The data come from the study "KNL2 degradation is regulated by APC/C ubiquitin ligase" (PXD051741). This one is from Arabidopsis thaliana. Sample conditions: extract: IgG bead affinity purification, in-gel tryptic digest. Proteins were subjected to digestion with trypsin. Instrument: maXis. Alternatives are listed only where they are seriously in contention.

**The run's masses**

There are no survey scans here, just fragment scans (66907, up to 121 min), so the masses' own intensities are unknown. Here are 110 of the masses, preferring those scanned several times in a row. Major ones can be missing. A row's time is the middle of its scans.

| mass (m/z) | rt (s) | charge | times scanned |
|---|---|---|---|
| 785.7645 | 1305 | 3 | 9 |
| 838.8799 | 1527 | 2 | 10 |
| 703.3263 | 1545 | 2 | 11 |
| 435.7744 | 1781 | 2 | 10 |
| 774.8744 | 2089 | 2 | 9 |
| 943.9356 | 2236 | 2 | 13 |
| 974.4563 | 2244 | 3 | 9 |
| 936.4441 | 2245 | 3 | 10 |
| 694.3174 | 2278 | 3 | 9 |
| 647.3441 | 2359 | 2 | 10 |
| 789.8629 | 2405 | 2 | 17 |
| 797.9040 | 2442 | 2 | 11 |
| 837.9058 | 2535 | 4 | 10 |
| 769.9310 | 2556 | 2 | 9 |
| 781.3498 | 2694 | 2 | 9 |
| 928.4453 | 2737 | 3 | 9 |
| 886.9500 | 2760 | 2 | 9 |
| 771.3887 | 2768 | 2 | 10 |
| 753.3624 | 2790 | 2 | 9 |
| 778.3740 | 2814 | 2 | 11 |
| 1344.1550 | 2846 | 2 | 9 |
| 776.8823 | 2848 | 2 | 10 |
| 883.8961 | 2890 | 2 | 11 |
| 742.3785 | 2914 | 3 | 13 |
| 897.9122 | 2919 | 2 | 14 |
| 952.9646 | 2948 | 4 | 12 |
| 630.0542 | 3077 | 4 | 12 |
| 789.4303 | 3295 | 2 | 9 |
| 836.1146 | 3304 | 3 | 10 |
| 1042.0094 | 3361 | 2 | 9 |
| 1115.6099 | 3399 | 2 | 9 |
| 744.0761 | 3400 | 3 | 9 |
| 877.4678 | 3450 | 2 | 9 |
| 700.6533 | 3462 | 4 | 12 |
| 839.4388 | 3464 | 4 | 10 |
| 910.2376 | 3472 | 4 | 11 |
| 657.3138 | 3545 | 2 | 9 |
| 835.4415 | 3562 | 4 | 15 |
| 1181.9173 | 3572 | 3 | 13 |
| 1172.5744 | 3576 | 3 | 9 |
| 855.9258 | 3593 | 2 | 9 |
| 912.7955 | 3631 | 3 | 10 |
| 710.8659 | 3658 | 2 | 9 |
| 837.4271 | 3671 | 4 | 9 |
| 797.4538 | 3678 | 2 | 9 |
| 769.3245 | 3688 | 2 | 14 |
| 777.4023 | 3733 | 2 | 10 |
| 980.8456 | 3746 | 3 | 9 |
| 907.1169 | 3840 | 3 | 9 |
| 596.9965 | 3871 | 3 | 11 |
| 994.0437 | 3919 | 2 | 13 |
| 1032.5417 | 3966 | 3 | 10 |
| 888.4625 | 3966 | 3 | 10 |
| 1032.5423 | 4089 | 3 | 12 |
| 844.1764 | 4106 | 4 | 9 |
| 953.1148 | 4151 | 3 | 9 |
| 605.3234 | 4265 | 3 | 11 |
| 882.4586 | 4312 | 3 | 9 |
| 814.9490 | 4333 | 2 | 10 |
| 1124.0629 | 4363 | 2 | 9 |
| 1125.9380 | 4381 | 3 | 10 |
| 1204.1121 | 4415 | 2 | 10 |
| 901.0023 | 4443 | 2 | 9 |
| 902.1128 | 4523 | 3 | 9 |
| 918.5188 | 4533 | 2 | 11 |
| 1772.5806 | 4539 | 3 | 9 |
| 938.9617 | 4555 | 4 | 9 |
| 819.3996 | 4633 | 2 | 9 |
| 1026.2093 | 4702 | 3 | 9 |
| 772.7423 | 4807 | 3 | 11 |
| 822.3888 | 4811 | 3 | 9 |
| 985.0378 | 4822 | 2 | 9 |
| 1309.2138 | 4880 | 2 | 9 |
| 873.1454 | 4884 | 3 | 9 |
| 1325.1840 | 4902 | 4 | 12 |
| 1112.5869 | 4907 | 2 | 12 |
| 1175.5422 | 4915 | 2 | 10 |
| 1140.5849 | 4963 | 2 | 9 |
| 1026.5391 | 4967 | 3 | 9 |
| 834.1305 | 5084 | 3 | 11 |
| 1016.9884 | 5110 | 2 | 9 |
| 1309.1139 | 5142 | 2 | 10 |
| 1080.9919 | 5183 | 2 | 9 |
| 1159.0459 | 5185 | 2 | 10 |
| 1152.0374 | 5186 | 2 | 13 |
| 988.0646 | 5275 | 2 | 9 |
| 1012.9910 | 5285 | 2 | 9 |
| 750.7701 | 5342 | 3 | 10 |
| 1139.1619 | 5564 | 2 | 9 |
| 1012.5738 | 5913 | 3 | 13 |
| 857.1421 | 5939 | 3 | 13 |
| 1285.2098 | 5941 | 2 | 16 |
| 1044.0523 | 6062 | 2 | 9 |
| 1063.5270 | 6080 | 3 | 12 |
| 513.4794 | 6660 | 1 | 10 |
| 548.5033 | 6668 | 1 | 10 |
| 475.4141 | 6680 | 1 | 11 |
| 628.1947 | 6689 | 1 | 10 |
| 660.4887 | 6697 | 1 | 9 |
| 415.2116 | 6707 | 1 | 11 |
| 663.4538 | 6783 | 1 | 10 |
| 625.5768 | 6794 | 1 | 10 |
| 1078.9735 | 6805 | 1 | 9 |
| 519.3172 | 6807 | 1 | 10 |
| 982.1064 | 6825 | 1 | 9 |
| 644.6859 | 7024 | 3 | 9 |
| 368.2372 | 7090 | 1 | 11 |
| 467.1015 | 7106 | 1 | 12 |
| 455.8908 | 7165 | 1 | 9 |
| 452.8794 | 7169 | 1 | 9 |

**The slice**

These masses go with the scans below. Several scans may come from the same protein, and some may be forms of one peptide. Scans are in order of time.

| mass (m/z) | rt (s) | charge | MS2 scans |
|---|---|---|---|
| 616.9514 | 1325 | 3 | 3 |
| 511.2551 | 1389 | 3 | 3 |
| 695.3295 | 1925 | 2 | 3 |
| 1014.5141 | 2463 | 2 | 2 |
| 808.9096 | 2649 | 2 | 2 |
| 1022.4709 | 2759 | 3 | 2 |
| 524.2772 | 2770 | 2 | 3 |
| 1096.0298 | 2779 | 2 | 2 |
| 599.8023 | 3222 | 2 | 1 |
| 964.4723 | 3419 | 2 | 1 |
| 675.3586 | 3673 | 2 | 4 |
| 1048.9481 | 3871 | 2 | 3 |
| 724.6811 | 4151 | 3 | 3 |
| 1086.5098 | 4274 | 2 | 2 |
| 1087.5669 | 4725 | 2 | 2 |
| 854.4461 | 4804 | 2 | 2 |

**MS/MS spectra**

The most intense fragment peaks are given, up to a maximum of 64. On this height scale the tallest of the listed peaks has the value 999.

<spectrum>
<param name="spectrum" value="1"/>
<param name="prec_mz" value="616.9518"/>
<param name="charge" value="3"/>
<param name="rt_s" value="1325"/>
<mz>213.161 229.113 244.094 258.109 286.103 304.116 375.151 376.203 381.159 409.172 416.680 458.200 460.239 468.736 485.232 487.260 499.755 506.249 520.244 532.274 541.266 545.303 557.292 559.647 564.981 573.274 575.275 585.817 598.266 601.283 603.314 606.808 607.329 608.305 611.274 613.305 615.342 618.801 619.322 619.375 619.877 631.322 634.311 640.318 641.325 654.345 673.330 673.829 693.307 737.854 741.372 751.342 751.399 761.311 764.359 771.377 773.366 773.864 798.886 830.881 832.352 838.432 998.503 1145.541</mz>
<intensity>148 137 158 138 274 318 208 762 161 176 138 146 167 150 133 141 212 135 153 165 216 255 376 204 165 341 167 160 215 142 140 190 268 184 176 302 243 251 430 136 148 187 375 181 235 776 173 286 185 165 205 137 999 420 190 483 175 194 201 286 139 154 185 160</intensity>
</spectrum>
Assignment: TSDAETVM[Oxidation]NIHQTTER 99%
Protein: Polynucleotide adenylyltransferase family protein (At1g22660, A0A1P8AU61)
Peak labels: [(506.249, "y(4)"), (634.311, "y(5)"), (771.377, "y(6)"), (998.503, "y(8)"), (499.755, "y(8)++"), (1145.541, "y(9)"), (573.274, "y(9)++"), (673.330, "y(11)++"), (737.854, "y(12)++"), (773.366, "y(13)++"), (830.881, "y(14)++"), (304.116, "b(3)"), (375.151, "b(4)"), (741.372, "y(13)-CH4SO++"), (764.359, "y(13)-H2O++"), (798.886, "y(14)-CH4SO++"), (286.103, "b(3)-H2O"), (611.274, "precursor-NH3+++"), (773.864, "y(13)++ isotope")]

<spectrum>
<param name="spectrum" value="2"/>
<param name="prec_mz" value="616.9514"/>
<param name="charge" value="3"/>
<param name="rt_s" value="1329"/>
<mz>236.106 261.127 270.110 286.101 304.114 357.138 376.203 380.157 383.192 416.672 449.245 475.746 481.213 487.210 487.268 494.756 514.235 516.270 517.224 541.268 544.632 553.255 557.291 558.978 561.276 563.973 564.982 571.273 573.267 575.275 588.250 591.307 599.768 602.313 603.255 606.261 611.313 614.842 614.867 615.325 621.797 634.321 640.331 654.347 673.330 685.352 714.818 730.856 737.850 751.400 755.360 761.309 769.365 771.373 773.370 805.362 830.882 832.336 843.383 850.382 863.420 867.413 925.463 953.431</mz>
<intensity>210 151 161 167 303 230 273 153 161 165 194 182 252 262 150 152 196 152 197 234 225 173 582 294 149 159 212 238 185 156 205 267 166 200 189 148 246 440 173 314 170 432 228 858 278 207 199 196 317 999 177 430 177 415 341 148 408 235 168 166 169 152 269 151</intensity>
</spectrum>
Same precursor as scan 1 and at about the same time. Shared peaks include that scan's b(3), y(5), y(6), y(9)++, y(11)++, y(12)++, y(13)++ and y(14)++.
Assignment: TSDAETVM[Oxidation]NIHQTTER 90%
Protein: Polynucleotide adenylyltransferase family protein (At1g22660, A0A1P8AU61)
Peak labels: [(634.321, "y(5)"), (771.373, "y(6)"), (573.267, "y(9)++"), (673.330, "y(11)++"), (737.850, "y(12)++"), (773.370, "y(13)++"), (830.882, "y(14)++"), (304.114, "b(3)"), (286.101, "b(3)-H2O"), (357.138, "b(4)-H2O")]

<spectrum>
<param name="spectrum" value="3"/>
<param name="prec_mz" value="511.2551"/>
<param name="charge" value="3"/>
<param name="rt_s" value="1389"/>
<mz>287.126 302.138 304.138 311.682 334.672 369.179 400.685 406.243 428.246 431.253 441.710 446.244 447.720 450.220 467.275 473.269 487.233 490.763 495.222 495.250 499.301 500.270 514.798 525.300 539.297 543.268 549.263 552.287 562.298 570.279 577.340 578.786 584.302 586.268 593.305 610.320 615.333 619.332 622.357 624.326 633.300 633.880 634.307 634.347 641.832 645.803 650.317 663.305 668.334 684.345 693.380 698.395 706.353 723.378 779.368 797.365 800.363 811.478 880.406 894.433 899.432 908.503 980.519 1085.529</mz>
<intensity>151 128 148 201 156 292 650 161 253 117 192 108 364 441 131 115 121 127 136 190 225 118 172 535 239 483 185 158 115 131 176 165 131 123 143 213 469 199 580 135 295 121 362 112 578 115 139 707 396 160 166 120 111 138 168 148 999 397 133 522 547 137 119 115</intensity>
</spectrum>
Assignment: FVEASVVHNTGSER 90%
Protein: MACPF domain-containing protein At4g24290 (At4g24290, Q9STW5)
Peak labels: [(549.263, "y(5)"), (663.305, "y(6)"), (800.363, "y(7)"), (400.685, "y(7)++"), (899.432, "y(8)"), (450.220, "y(8)++"), (1085.529, "y(10)"), (543.268, "y(10)++"), (578.786, "y(11)++"), (441.710, "y(8)-NH3++"), (570.279, "y(11)-NH3++"), (634.307, "y(12)-H2O++")]

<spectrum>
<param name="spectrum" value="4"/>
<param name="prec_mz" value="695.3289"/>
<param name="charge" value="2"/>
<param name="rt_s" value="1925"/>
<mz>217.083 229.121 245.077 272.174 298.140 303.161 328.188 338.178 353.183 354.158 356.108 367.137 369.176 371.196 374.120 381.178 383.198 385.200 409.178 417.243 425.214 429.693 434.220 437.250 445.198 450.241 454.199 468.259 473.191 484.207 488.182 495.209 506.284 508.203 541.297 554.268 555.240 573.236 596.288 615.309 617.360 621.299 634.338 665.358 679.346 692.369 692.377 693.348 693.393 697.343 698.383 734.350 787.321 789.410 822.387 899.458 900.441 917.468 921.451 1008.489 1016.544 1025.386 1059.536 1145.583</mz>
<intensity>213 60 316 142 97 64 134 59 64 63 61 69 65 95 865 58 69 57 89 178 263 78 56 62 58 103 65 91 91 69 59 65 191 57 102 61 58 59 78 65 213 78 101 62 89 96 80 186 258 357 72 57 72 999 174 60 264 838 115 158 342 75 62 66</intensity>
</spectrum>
Assignment: DEEVQGDTVIER 99%
Protein: Polynucleotide adenylyltransferase family protein (At1g22660, A0A1P8AU61)
Peak labels: [(417.243, "y(3)"), (617.360, "y(5)"), (789.410, "y(7)"), (917.468, "y(8)"), (1016.544, "y(9)"), (1145.583, "y(10)"), (245.077, "b(2)"), (374.120, "b(3)"), (473.191, "b(4)"), (899.458, "y(8)-H2O"), (900.441, "y(8)-NH3"), (450.241, "y(8)-H2O++"), (356.108, "b(3)-H2O"), (217.083, "a(2)")]

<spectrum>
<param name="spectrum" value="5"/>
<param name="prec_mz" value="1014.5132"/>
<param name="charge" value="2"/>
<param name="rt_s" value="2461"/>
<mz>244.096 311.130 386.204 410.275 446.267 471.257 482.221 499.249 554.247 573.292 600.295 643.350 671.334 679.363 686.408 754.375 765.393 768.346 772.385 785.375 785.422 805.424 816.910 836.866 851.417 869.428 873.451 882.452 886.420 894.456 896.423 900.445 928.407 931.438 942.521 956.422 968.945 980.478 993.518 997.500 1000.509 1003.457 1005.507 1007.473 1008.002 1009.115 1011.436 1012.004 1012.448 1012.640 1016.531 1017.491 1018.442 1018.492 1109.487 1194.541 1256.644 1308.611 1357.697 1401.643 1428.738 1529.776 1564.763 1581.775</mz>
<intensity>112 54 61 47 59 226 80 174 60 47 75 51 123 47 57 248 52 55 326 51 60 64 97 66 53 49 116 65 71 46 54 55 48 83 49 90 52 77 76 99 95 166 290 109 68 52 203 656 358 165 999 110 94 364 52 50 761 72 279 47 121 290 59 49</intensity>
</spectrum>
Assignment: DQVGVTATPESQQQIELGK 90%
Protein: hypothetical protein (AXX17_At2g04030, A0A178VYE2)
Peak labels: [(446.267, "y(4)"), (1256.644, "y(11)"), (1357.697, "y(12)"), (679.363, "y(12)++"), (1428.738, "y(13)"), (1529.776, "y(14)"), (765.393, "y(14)++"), (244.096, "b(2)"), (499.249, "b(5)"), (600.295, "b(6)"), (671.334, "b(7)"), (772.385, "b(8)"), (869.428, "b(9)"), (482.221, "b(5)-NH3"), (754.375, "b(8)-H2O"), (851.417, "b(9)-H2O"), (980.478, "b(10)-H2O"), (1564.763, "b(15)-H2O"), (471.257, "a(5)"), (1005.507, "precursor-H2O++")]

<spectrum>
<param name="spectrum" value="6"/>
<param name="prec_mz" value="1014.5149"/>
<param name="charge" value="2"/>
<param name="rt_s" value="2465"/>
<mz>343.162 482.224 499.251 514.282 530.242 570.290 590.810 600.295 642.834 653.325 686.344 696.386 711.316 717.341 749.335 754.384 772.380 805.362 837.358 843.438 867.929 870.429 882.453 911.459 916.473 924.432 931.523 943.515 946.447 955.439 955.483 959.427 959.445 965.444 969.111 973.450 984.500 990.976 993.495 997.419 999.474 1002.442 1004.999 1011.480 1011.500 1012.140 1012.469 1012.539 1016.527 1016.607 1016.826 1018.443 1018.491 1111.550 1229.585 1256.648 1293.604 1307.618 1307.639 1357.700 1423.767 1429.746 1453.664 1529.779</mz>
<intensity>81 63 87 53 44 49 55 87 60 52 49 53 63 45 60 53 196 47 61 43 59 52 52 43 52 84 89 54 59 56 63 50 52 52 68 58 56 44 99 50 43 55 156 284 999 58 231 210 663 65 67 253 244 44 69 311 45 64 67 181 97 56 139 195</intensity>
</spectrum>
The same precursor as scan 5 and at about the same time. Shared peaks include scan 5's b(5), b(6), b(8), y(11), y(12) and y(14).
Assignment: DQVGVTATPESQQQIELGK 90%
Protein: hypothetical protein (AXX17_At2g04030, A0A178VYE2)
Peak labels: [(943.515, "y(8)"), (1256.648, "y(11)"), (1357.700, "y(12)"), (1529.779, "y(14)"), (843.438, "y(16)++"), (343.162, "b(3)"), (499.251, "b(5)"), (600.295, "b(6)"), (772.380, "b(8)"), (1012.539, "y(9)-H2O"), (482.224, "b(5)-NH3"), (653.325, "b(7)-H2O"), (754.384, "b(8)-H2O")]

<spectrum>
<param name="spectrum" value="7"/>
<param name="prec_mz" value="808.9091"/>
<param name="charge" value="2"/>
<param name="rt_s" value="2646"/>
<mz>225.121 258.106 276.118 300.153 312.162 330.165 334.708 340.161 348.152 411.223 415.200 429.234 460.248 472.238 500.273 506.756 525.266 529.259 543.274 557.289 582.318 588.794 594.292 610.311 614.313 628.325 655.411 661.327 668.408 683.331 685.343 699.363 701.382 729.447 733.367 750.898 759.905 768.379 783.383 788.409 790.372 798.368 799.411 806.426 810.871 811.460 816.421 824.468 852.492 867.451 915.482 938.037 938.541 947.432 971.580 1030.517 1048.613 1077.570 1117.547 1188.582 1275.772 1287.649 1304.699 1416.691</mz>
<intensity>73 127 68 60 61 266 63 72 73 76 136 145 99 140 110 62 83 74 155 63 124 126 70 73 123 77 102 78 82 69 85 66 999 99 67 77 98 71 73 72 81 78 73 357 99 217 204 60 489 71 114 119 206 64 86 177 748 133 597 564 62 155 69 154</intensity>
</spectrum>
Assignment: TVEVASDVNIEDVAR 99%
Protein: Katanin p60 ATPase-containing subunit A1 (AAA1, Q9SEX2)
Peak labels: [(460.248, "y(4)"), (816.421, "y(7)"), (915.482, "y(8)"), (1030.517, "y(9)"), (1117.547, "y(10)"), (1188.582, "y(11)"), (1287.649, "y(12)"), (1416.691, "y(13)"), (330.165, "b(3)"), (429.234, "b(4)"), (500.273, "b(5)"), (685.343, "y(6)-NH3"), (506.756, "y(9)-H2O++"), (411.223, "b(4)-H2O"), (783.383, "b(8)-H2O"), (300.153, "internal EVA")]

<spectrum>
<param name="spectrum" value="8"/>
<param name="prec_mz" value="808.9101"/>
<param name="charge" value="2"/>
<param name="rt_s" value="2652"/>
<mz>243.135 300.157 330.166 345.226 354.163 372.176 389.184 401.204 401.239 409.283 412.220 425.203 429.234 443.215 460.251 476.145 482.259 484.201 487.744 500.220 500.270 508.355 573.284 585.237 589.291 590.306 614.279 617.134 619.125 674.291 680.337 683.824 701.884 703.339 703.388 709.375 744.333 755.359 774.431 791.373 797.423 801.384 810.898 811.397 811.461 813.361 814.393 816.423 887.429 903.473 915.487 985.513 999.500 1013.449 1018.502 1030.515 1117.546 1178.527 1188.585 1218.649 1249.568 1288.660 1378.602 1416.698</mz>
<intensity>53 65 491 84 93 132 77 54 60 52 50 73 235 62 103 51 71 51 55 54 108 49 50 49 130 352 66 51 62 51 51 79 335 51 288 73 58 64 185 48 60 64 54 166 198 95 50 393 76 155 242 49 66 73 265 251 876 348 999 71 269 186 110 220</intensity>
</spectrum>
Same precursor as scan 7 and at about the same time. Shared peaks include that scan's b(5), y(4), y(7), y(8), y(9), y(10), y(11) and y(13).
Assignment: TVEVASDVNIEDVAR 99%
Protein: Katanin p60 ATPase-containing subunit A1 (AAA1, Q9SEX2)
Peak labels: [(345.226, "y(3)"), (460.251, "y(4)"), (589.291, "y(5)"), (816.423, "y(7)"), (915.487, "y(8)"), (1030.515, "y(9)"), (1117.546, "y(10)"), (1188.585, "y(11)"), (1416.698, "y(13)"), (330.166, "b(3)"), (429.234, "b(4)"), (500.270, "b(5)"), (482.259, "b(5)-H2O"), (401.239, "a(4)"), (243.135, "internal IE"), (300.157, "internal EVA")]

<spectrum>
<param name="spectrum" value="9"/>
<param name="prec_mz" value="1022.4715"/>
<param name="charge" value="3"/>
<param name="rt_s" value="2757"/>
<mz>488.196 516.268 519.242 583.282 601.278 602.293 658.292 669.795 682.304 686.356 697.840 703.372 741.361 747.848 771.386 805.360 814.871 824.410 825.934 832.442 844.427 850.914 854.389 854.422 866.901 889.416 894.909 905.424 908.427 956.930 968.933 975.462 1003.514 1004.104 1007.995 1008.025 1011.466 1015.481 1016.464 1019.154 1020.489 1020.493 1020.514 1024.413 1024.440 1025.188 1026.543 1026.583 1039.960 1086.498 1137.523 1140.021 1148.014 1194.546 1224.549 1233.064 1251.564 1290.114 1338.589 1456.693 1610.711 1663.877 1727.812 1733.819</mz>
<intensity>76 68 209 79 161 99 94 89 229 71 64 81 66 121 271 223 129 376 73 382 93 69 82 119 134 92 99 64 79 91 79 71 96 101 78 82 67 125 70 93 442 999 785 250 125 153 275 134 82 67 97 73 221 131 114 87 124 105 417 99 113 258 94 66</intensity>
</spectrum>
Assignment: EETQIGLTDNNQIDGVSGGNQNVYQEDK 90%
Protein: hypothetical protein (AXX17_At5g17500, A0A178URH6)
Peak labels: [(519.242, "y(4)"), (682.304, "y(5)"), (1137.523, "y(9)"), (1194.546, "y(10)"), (1251.564, "y(11)"), (1338.589, "y(12)"), (669.795, "y(12)++"), (747.848, "y(14)++"), (805.360, "y(15)++"), (1039.960, "y(19)++"), (1148.014, "y(21)++"), (1233.064, "y(23)++"), (488.196, "b(4)"), (601.278, "b(5)"), (658.292, "b(6)"), (771.386, "b(7)"), (1456.693, "b(13)"), (1727.812, "b(16)"), (1224.549, "y(23)-NH3++"), (583.282, "b(5)-H2O"), (854.422, "b(8)-H2O"), (1610.711, "b(15)-H2O"), (1016.464, "precursor-H2O+++")]

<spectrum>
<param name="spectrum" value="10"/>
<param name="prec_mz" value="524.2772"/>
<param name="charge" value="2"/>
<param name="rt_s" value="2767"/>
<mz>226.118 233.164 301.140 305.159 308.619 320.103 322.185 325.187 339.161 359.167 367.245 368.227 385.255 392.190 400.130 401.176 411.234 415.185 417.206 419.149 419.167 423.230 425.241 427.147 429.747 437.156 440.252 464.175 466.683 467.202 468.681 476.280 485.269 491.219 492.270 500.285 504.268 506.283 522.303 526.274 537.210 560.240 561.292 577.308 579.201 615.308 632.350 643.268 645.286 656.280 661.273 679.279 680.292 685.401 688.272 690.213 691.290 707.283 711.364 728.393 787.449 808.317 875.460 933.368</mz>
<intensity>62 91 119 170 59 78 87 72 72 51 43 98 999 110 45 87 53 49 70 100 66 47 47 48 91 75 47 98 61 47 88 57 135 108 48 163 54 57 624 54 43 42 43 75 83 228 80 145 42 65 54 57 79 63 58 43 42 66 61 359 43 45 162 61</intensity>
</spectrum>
Assignment: ATFLDDPLR 99%
Protein: Polynucleotide adenylyltransferase family protein (At1g22660, A0A1P8AU61)
Peak labels: [(385.255, "y(3)"), (500.285, "y(4)"), (615.308, "y(5)"), (728.393, "y(6)"), (875.460, "y(7)"), (367.245, "y(3)-H2O"), (368.227, "y(3)-NH3"), (711.364, "y(6)-NH3"), (645.286, "b(6)-H2O")]

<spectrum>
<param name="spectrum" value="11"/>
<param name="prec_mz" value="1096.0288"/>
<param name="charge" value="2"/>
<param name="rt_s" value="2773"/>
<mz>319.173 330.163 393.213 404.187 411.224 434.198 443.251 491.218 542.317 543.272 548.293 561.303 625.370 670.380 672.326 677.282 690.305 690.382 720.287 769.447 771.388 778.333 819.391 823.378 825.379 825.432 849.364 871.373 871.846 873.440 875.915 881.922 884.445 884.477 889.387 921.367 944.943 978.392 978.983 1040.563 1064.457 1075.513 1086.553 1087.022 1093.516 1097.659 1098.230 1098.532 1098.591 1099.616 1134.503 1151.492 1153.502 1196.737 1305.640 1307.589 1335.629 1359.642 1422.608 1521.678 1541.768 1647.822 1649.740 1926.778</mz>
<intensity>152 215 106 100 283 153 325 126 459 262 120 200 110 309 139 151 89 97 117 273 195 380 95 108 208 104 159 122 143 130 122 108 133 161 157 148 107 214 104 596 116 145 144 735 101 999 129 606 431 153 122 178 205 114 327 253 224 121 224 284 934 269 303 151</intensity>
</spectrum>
Assignment: SELLVQVDGVSNTATNEDGSR 99%
Protein: Katanin p60 ATPase-containing subunit A1 (AAA1, Q9SEX2)
Peak labels: [(319.173, "y(3)"), (434.198, "y(4)"), (677.282, "y(6)"), (778.333, "y(7)"), (849.364, "y(8)"), (1064.457, "y(10)"), (1151.492, "y(11)"), (1307.589, "y(13)"), (1422.608, "y(14)"), (1521.678, "y(15)"), (1649.740, "y(16)"), (825.379, "y(16)++"), (330.163, "b(3)"), (443.251, "b(4)"), (542.317, "b(5)"), (670.380, "b(6)"), (769.447, "b(7)"), (884.477, "b(8)"), (1040.563, "b(10)"), (978.983, "y(19)-H2O++"), (1087.022, "precursor-H2O++")]

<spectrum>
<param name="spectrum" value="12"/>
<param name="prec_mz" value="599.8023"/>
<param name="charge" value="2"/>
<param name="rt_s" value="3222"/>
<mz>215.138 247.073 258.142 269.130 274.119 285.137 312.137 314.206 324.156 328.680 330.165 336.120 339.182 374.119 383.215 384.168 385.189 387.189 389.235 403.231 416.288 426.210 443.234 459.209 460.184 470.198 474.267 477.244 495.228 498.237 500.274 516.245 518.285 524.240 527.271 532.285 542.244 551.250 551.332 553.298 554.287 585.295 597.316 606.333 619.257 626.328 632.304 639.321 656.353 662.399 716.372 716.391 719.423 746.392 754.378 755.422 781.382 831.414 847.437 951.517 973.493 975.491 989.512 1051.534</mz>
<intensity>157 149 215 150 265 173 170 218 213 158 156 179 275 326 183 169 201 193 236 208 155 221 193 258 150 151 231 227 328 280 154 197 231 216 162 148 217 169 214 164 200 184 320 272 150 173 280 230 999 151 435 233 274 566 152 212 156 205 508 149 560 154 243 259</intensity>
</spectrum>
Assignment: FGFTLDEELK 90%
Protein: Polynucleotide adenylyltransferase family protein (At1g22660, A0A1P8AU61)
Peak labels: [(389.235, "y(3)"), (518.285, "y(4)"), (746.392, "y(6)"), (847.437, "y(7)"), (1051.534, "y(9)"), (500.274, "y(4)-H2O")]
Probable second peptide in the scan: ILSMVPPWTR, 2+, precursor 600.33. Ions: b(3) 314.206, y(5) 656.353, y(6) 755.422, y(8) 973.493

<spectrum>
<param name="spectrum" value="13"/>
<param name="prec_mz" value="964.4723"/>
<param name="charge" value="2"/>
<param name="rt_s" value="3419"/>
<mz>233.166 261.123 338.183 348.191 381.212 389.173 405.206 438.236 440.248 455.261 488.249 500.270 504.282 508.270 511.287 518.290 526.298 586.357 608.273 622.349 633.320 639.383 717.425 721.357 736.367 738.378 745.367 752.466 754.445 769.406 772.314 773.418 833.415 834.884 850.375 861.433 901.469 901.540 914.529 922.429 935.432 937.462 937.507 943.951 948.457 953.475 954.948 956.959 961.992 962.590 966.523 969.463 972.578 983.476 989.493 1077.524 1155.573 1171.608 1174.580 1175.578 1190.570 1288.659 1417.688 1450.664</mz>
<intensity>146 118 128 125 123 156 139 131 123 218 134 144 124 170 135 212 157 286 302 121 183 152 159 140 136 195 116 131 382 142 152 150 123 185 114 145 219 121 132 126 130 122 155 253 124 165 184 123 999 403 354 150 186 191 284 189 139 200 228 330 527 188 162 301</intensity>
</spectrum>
Assignment: SLFYNINSGAVEDLTER 99%
Protein: Polynucleotide adenylyltransferase family protein (At1g22660, A0A1P8AU61)
Peak labels: [(405.206, "y(3)"), (518.290, "y(4)"), (633.320, "y(5)"), (861.433, "y(7)"), (989.493, "y(9)"), (1190.570, "y(11)"), (1417.688, "y(13)"), (348.191, "b(3)"), (738.378, "b(6)"), (608.273, "b(5)-NH3"), (721.357, "b(6)-NH3"), (922.429, "b(8)-NH3")]

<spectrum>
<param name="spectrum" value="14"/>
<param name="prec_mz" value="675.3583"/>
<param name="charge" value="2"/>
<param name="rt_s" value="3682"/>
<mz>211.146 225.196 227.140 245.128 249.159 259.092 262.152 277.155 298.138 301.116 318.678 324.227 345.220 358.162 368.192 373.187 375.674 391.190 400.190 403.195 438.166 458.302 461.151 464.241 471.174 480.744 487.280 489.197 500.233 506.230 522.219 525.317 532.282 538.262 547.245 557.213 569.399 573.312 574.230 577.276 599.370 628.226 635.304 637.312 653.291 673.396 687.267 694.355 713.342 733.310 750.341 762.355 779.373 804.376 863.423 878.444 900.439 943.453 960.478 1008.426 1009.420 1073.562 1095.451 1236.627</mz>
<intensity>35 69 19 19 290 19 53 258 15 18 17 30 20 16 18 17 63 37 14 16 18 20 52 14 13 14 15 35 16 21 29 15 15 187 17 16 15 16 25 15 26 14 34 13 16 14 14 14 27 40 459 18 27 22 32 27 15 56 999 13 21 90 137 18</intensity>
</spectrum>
Assignment: IYIPLPDFESR 99%
Protein: Katanin p60 ATPase-containing subunit A1 (AAA1, Q9SEX2)
Peak labels: [(262.152, "y(2)"), (391.190, "y(3)"), (538.262, "y(4)"), (653.291, "y(5)"), (750.341, "y(6)"), (375.674, "y(6)++"), (863.423, "y(7)"), (960.478, "y(8)"), (480.744, "y(8)++"), (1073.562, "y(9)"), (1236.627, "y(10)"), (277.155, "b(2)"), (373.187, "y(3)-H2O"), (733.310, "y(6)-NH3"), (943.453, "y(8)-NH3"), (249.159, "a(2)"), (211.146, "internal IP"), (324.227, "internal IPL"), (489.197, "internal PDFE")]

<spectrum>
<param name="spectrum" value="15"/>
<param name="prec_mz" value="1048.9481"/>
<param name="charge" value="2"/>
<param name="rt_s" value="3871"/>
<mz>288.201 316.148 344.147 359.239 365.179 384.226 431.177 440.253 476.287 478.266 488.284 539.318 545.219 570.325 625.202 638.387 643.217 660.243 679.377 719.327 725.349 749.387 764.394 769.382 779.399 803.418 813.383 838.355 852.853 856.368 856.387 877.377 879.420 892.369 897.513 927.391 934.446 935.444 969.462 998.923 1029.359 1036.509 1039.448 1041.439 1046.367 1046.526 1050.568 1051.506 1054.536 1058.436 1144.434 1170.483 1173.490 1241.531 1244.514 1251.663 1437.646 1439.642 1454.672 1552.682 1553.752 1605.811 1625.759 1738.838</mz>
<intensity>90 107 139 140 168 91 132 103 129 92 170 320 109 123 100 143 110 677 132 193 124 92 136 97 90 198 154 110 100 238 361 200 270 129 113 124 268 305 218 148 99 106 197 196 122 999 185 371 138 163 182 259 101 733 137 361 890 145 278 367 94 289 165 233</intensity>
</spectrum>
Assignment: DDISNDPVAMC[Carbamidomethyl]DFEEAIR 99%
Protein: Katanin p60 ATPase-containing subunit A1 (AAA1, Q9SEX2)
Peak labels: [(288.201, "y(2)"), (359.239, "y(3)"), (488.284, "y(4)"), (764.394, "y(6)"), (879.420, "y(7)"), (1039.448, "y(8)"), (1170.483, "y(9)"), (1241.531, "y(10)"), (1437.646, "y(12)"), (719.327, "y(12)++"), (1552.682, "y(13)"), (877.377, "y(15)++"), (344.147, "b(3)"), (431.177, "b(4)"), (545.219, "b(5)"), (660.243, "b(6)"), (856.368, "b(8)"), (927.391, "b(9)"), (1058.436, "b(10)"), (643.217, "b(6)-NH3"), (838.355, "b(8)-H2O"), (1041.439, "b(10)-NH3"), (316.148, "a(3)")]

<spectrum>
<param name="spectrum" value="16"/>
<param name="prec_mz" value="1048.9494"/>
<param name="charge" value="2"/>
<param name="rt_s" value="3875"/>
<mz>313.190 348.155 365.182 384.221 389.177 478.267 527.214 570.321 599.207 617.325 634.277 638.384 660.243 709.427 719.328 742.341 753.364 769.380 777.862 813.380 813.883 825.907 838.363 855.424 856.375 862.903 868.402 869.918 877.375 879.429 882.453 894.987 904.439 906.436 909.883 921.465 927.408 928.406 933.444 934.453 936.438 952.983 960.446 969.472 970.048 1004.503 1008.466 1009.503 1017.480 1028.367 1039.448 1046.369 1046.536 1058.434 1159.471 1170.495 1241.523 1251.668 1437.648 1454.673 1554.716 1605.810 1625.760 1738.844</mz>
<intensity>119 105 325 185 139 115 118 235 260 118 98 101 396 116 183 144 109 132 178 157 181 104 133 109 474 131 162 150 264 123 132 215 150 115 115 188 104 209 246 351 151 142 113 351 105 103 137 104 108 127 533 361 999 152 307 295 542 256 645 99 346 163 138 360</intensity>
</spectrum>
The same precursor as scan 15 and at about the same time. The peaks in common include that scan's b(10), y(7), y(8), y(9), y(10), y(12), y(12)++ and y(15)++.
Assignment: DDISNDPVAMC[Carbamidomethyl]DFEEAIR 90%
Protein: Katanin p60 ATPase-containing subunit A1 (AAA1, Q9SEX2)
Peak labels: [(617.325, "y(5)"), (879.429, "y(7)"), (1039.448, "y(8)"), (1170.495, "y(9)"), (1241.523, "y(10)"), (1437.648, "y(12)"), (719.328, "y(12)++"), (877.375, "y(15)++"), (660.243, "b(6)"), (856.375, "b(8)"), (927.408, "b(9)"), (1058.434, "b(10)"), (527.214, "b(5)-H2O"), (838.363, "b(8)-H2O")]

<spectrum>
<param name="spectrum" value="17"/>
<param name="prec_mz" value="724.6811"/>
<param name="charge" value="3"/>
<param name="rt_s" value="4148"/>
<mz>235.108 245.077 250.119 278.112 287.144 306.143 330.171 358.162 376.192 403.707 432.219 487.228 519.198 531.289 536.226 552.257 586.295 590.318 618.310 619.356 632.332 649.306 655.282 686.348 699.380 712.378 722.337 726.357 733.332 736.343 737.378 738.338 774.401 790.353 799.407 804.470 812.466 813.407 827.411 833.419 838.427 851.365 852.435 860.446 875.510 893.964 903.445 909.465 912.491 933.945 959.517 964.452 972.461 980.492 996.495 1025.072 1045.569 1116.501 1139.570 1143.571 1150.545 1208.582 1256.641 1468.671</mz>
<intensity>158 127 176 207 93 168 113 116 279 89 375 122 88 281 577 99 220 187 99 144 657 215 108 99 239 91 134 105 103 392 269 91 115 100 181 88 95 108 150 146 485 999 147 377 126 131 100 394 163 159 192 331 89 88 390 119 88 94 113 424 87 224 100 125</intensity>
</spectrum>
Assignment: AYAPSTIFIDEIDSLC[Carbamidomethyl]NSR 99%
Protein: Katanin p60 ATPase-containing subunit A1 (AAA1, Q9SEX2)
Peak labels: [(376.192, "y(3)"), (536.226, "y(4)"), (649.306, "y(5)"), (736.343, "y(6)"), (851.365, "y(7)"), (964.452, "y(8)"), (1468.671, "y(12)"), (933.945, "y(16)++"), (235.108, "b(2)"), (306.143, "b(3)"), (1208.582, "b(11)"), (519.198, "y(4)-NH3"), (686.348, "b(7)-H2O"), (833.419, "b(8)-H2O"), (358.162, "internal IDE")]
Probable second peptide in the scan: VNPNFQVLLFSATFNETVK, 3+, precursor 723.38. Ions: y(5) 590.318, y(6) 737.378, b(7) 799.407, y(7) 838.427, y(8) 909.465, b(8) 912.491, y(9) 996.495, y(10) 1143.571

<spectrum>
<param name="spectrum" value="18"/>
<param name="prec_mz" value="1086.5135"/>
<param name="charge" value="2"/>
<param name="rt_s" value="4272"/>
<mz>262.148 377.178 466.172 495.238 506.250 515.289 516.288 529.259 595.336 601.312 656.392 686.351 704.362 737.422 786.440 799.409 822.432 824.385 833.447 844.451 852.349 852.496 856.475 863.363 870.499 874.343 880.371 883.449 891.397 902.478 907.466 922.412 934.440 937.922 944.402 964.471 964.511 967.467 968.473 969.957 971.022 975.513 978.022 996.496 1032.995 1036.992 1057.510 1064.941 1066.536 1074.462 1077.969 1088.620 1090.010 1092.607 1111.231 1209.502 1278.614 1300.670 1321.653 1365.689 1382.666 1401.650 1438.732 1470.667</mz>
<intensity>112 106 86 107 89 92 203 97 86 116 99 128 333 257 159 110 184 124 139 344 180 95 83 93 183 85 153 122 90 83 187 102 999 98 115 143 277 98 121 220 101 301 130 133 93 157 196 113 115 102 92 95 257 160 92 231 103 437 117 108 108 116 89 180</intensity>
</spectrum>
Assignment: AYAPSTIFIDEIDSLC[Carbamidomethyl]NSR 90%
Protein: Katanin p60 ATPase-containing subunit A1 (AAA1, Q9SEX2)
Peak labels: [(262.148, "y(2)"), (964.471, "y(8)"), (704.362, "b(7)"), (964.511, "b(9)"), (1321.653, "b(12)"), (686.351, "b(7)-H2O")]

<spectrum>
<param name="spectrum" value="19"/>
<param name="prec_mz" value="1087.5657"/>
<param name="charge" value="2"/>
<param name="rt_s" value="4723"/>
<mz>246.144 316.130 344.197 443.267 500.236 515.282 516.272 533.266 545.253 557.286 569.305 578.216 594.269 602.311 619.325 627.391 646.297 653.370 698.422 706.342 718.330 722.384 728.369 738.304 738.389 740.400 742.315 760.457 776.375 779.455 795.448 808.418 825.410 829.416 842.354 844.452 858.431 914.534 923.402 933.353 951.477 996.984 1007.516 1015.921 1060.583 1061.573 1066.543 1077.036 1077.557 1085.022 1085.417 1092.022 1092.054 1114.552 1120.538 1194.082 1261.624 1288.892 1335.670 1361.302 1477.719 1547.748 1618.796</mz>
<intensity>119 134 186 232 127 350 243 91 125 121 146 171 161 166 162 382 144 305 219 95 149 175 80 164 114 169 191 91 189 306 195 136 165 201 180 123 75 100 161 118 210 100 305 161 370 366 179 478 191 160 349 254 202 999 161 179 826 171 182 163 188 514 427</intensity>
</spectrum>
Assignment: IVMVLAATNFPWDIDEALR 90%
Protein: Katanin p60 ATPase-containing subunit A1 (AAA1, Q9SEX2)
Peak labels: [(1114.552, "y(9)"), (1261.624, "y(10)"), (1547.748, "y(13)"), (1618.796, "y(14)"), (344.197, "b(3)"), (443.267, "b(4)"), (627.391, "b(6)"), (698.422, "b(7)"), (1060.583, "b(10)"), (545.253, "internal NFPW")]

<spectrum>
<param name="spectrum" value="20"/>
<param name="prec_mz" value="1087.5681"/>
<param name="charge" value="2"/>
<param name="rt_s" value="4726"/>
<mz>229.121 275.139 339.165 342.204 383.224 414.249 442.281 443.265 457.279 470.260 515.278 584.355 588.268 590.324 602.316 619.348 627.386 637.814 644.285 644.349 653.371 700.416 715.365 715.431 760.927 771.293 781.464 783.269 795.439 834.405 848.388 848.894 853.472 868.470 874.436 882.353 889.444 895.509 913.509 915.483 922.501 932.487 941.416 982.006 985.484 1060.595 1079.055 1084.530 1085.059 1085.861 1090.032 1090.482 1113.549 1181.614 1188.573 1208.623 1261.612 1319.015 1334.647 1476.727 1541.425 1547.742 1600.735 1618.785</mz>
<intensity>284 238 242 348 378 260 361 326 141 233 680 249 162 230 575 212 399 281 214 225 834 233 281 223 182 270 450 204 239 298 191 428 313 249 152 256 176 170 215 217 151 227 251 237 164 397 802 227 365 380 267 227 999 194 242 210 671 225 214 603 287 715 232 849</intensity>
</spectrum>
The same precursor as scan 19 and at about the same time. Shared peaks include scan 19's b(4), b(6), b(10), y(10), y(13) and y(14).
Assignment: IVMVLAATNFPWDIDEALR 90%
Protein: Katanin p60 ATPase-containing subunit A1 (AAA1, Q9SEX2)
Peak labels: [(1261.612, "y(10)"), (1476.727, "y(12)"), (1547.742, "y(13)"), (1618.785, "y(14)"), (443.265, "b(4)"), (627.386, "b(6)"), (913.509, "b(9)"), (1060.595, "b(10)"), (470.260, "y(4)-H2O"), (781.464, "b(8)-H2O"), (895.509, "b(9)-H2O"), (1079.055, "precursor-NH3++")]

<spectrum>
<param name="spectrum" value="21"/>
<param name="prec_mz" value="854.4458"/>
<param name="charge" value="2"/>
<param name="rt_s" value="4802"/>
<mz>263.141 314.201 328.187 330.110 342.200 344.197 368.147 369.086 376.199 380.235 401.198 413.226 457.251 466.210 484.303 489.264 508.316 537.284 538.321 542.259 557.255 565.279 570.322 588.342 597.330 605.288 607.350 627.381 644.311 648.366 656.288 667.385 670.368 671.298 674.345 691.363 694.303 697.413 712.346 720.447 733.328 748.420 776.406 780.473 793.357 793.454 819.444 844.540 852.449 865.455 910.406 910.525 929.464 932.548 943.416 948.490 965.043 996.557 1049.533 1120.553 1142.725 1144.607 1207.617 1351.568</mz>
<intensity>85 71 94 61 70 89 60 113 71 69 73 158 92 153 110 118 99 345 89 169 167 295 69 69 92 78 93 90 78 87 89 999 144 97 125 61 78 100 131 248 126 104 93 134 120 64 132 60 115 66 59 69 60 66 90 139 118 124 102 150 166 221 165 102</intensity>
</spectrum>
Assignment: [Gln->pyro-Glu]-QWAPVFSELPLGPQR 99%
Protein: MACPF domain-containing protein At4g24290 (At4g24290, Q9STW5)
Peak labels: [(457.251, "y(4)"), (667.385, "y(6)"), (780.473, "y(7)"), (996.557, "y(9)"), (670.368, "y(12)++"), (466.210, "b(4)"), (565.279, "b(5)"), (712.346, "b(6)"), (910.406, "b(8)-H2O"), (1120.553, "b(10)-H2O"), (537.284, "a(5)"), (344.197, "internal PVF")]

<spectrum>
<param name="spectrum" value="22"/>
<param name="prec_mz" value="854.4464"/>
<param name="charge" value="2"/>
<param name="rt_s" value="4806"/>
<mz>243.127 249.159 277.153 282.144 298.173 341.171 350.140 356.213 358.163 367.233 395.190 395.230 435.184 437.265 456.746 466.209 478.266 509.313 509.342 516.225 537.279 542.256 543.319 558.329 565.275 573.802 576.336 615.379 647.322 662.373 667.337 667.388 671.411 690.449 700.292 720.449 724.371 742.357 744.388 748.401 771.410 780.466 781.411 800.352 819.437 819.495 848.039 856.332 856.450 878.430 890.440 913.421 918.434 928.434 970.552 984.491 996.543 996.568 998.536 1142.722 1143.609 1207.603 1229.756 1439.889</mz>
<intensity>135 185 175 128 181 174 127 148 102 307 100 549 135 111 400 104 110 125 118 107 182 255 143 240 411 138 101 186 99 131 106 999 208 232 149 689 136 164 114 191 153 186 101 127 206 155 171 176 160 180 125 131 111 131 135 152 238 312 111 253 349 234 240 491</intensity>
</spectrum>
The same precursor as scan 21 and at about the same time. Shared peaks include scan 21's b(4), b(5), y(6), y(7) and y(9).
Assignment: [Gln->pyro-Glu]-QWAPVFSELPLGPQR 90%
Protein: MACPF domain-containing protein At4g24290 (At4g24290, Q9STW5)
Peak labels: [(667.388, "y(6)"), (780.466, "y(7)"), (996.543, "y(9)"), (1143.609, "y(10)"), (466.209, "b(4)"), (565.275, "b(5)"), (928.434, "b(8)"), (537.279, "a(5)")]

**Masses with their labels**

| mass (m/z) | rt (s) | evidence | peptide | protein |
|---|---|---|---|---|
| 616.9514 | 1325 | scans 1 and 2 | TSDAETVM[Oxidation]NIHQTTER | Polynucleotide adenylyltransferase family protein (A0A1P8AU61) |
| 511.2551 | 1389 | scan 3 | FVEASVVHNTGSER | At4g24290 |
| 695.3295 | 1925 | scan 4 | DEEVQGDTVIER | Polynucleotide adenylyltransferase family protein (A0A1P8AU61) |
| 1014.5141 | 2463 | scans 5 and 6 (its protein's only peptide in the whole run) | DQVGVTATPESQQQIELGK | hypothetical protein (A0A178VYE2) (rests on one peptide) |
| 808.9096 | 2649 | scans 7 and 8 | TVEVASDVNIEDVAR | AAA1 |
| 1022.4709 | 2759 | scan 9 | EETQIGLTDNNQIDGVSGGNQNVYQEDK | hypothetical protein (A0A178URH6) |
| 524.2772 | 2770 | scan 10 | ATFLDDPLR | Polynucleotide adenylyltransferase family protein (A0A1P8AU61) |
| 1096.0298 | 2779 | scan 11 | SELLVQVDGVSNTATNEDGSR | AAA1 |
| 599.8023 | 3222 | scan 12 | FGFTLDEELK | Polynucleotide adenylyltransferase family protein (A0A1P8AU61) |
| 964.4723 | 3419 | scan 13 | SLFYNINSGAVEDLTER | Polynucleotide adenylyltransferase family protein (A0A1P8AU61) |
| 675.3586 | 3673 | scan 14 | IYIPLPDFESR | AAA1 |
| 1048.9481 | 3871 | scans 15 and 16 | DDISNDPVAMC[Carbamidomethyl]DFEEAIR | AAA1 |
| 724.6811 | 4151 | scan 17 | AYAPSTIFIDEIDSLC[Carbamidomethyl]NSR | AAA1 |
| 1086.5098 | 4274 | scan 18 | AYAPSTIFIDEIDSLC[Carbamidomethyl]NSR | AAA1 |
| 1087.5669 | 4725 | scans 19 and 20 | IVMVLAATNFPWDIDEALR | AAA1 |
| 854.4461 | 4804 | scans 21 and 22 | [Gln->pyro-Glu]-QWAPVFSELPLGPQR | At4g24290 |

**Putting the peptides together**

- Scans 1, 2, 4, 10, 12 and 13: 5 peptides of Polynucleotide adenylyltransferase family protein (At1g22660, A0A1P8AU61). These scans cover residues 158-169, 226-242, 260-268, 279-288 and 421-436 of its 610 residues.
- Scans 3, 21 and 22: 2 peptides of MACPF domain-containing protein At4g24290 (At4g24290, Q9STW5). These scans cover residues 216-229 and 339-353 of its 606 residues.
- Scans 7, 8, 11, 14, 15, 16, 17, 18, 19 and 20: 6 peptides of Katanin p60 ATPase-containing subunit A1 (AAA1, Q9SEX2). These scans cover residues 329-347, 361-381, 383-401, 408-418, 428-442 and 482-499 of its 523 residues.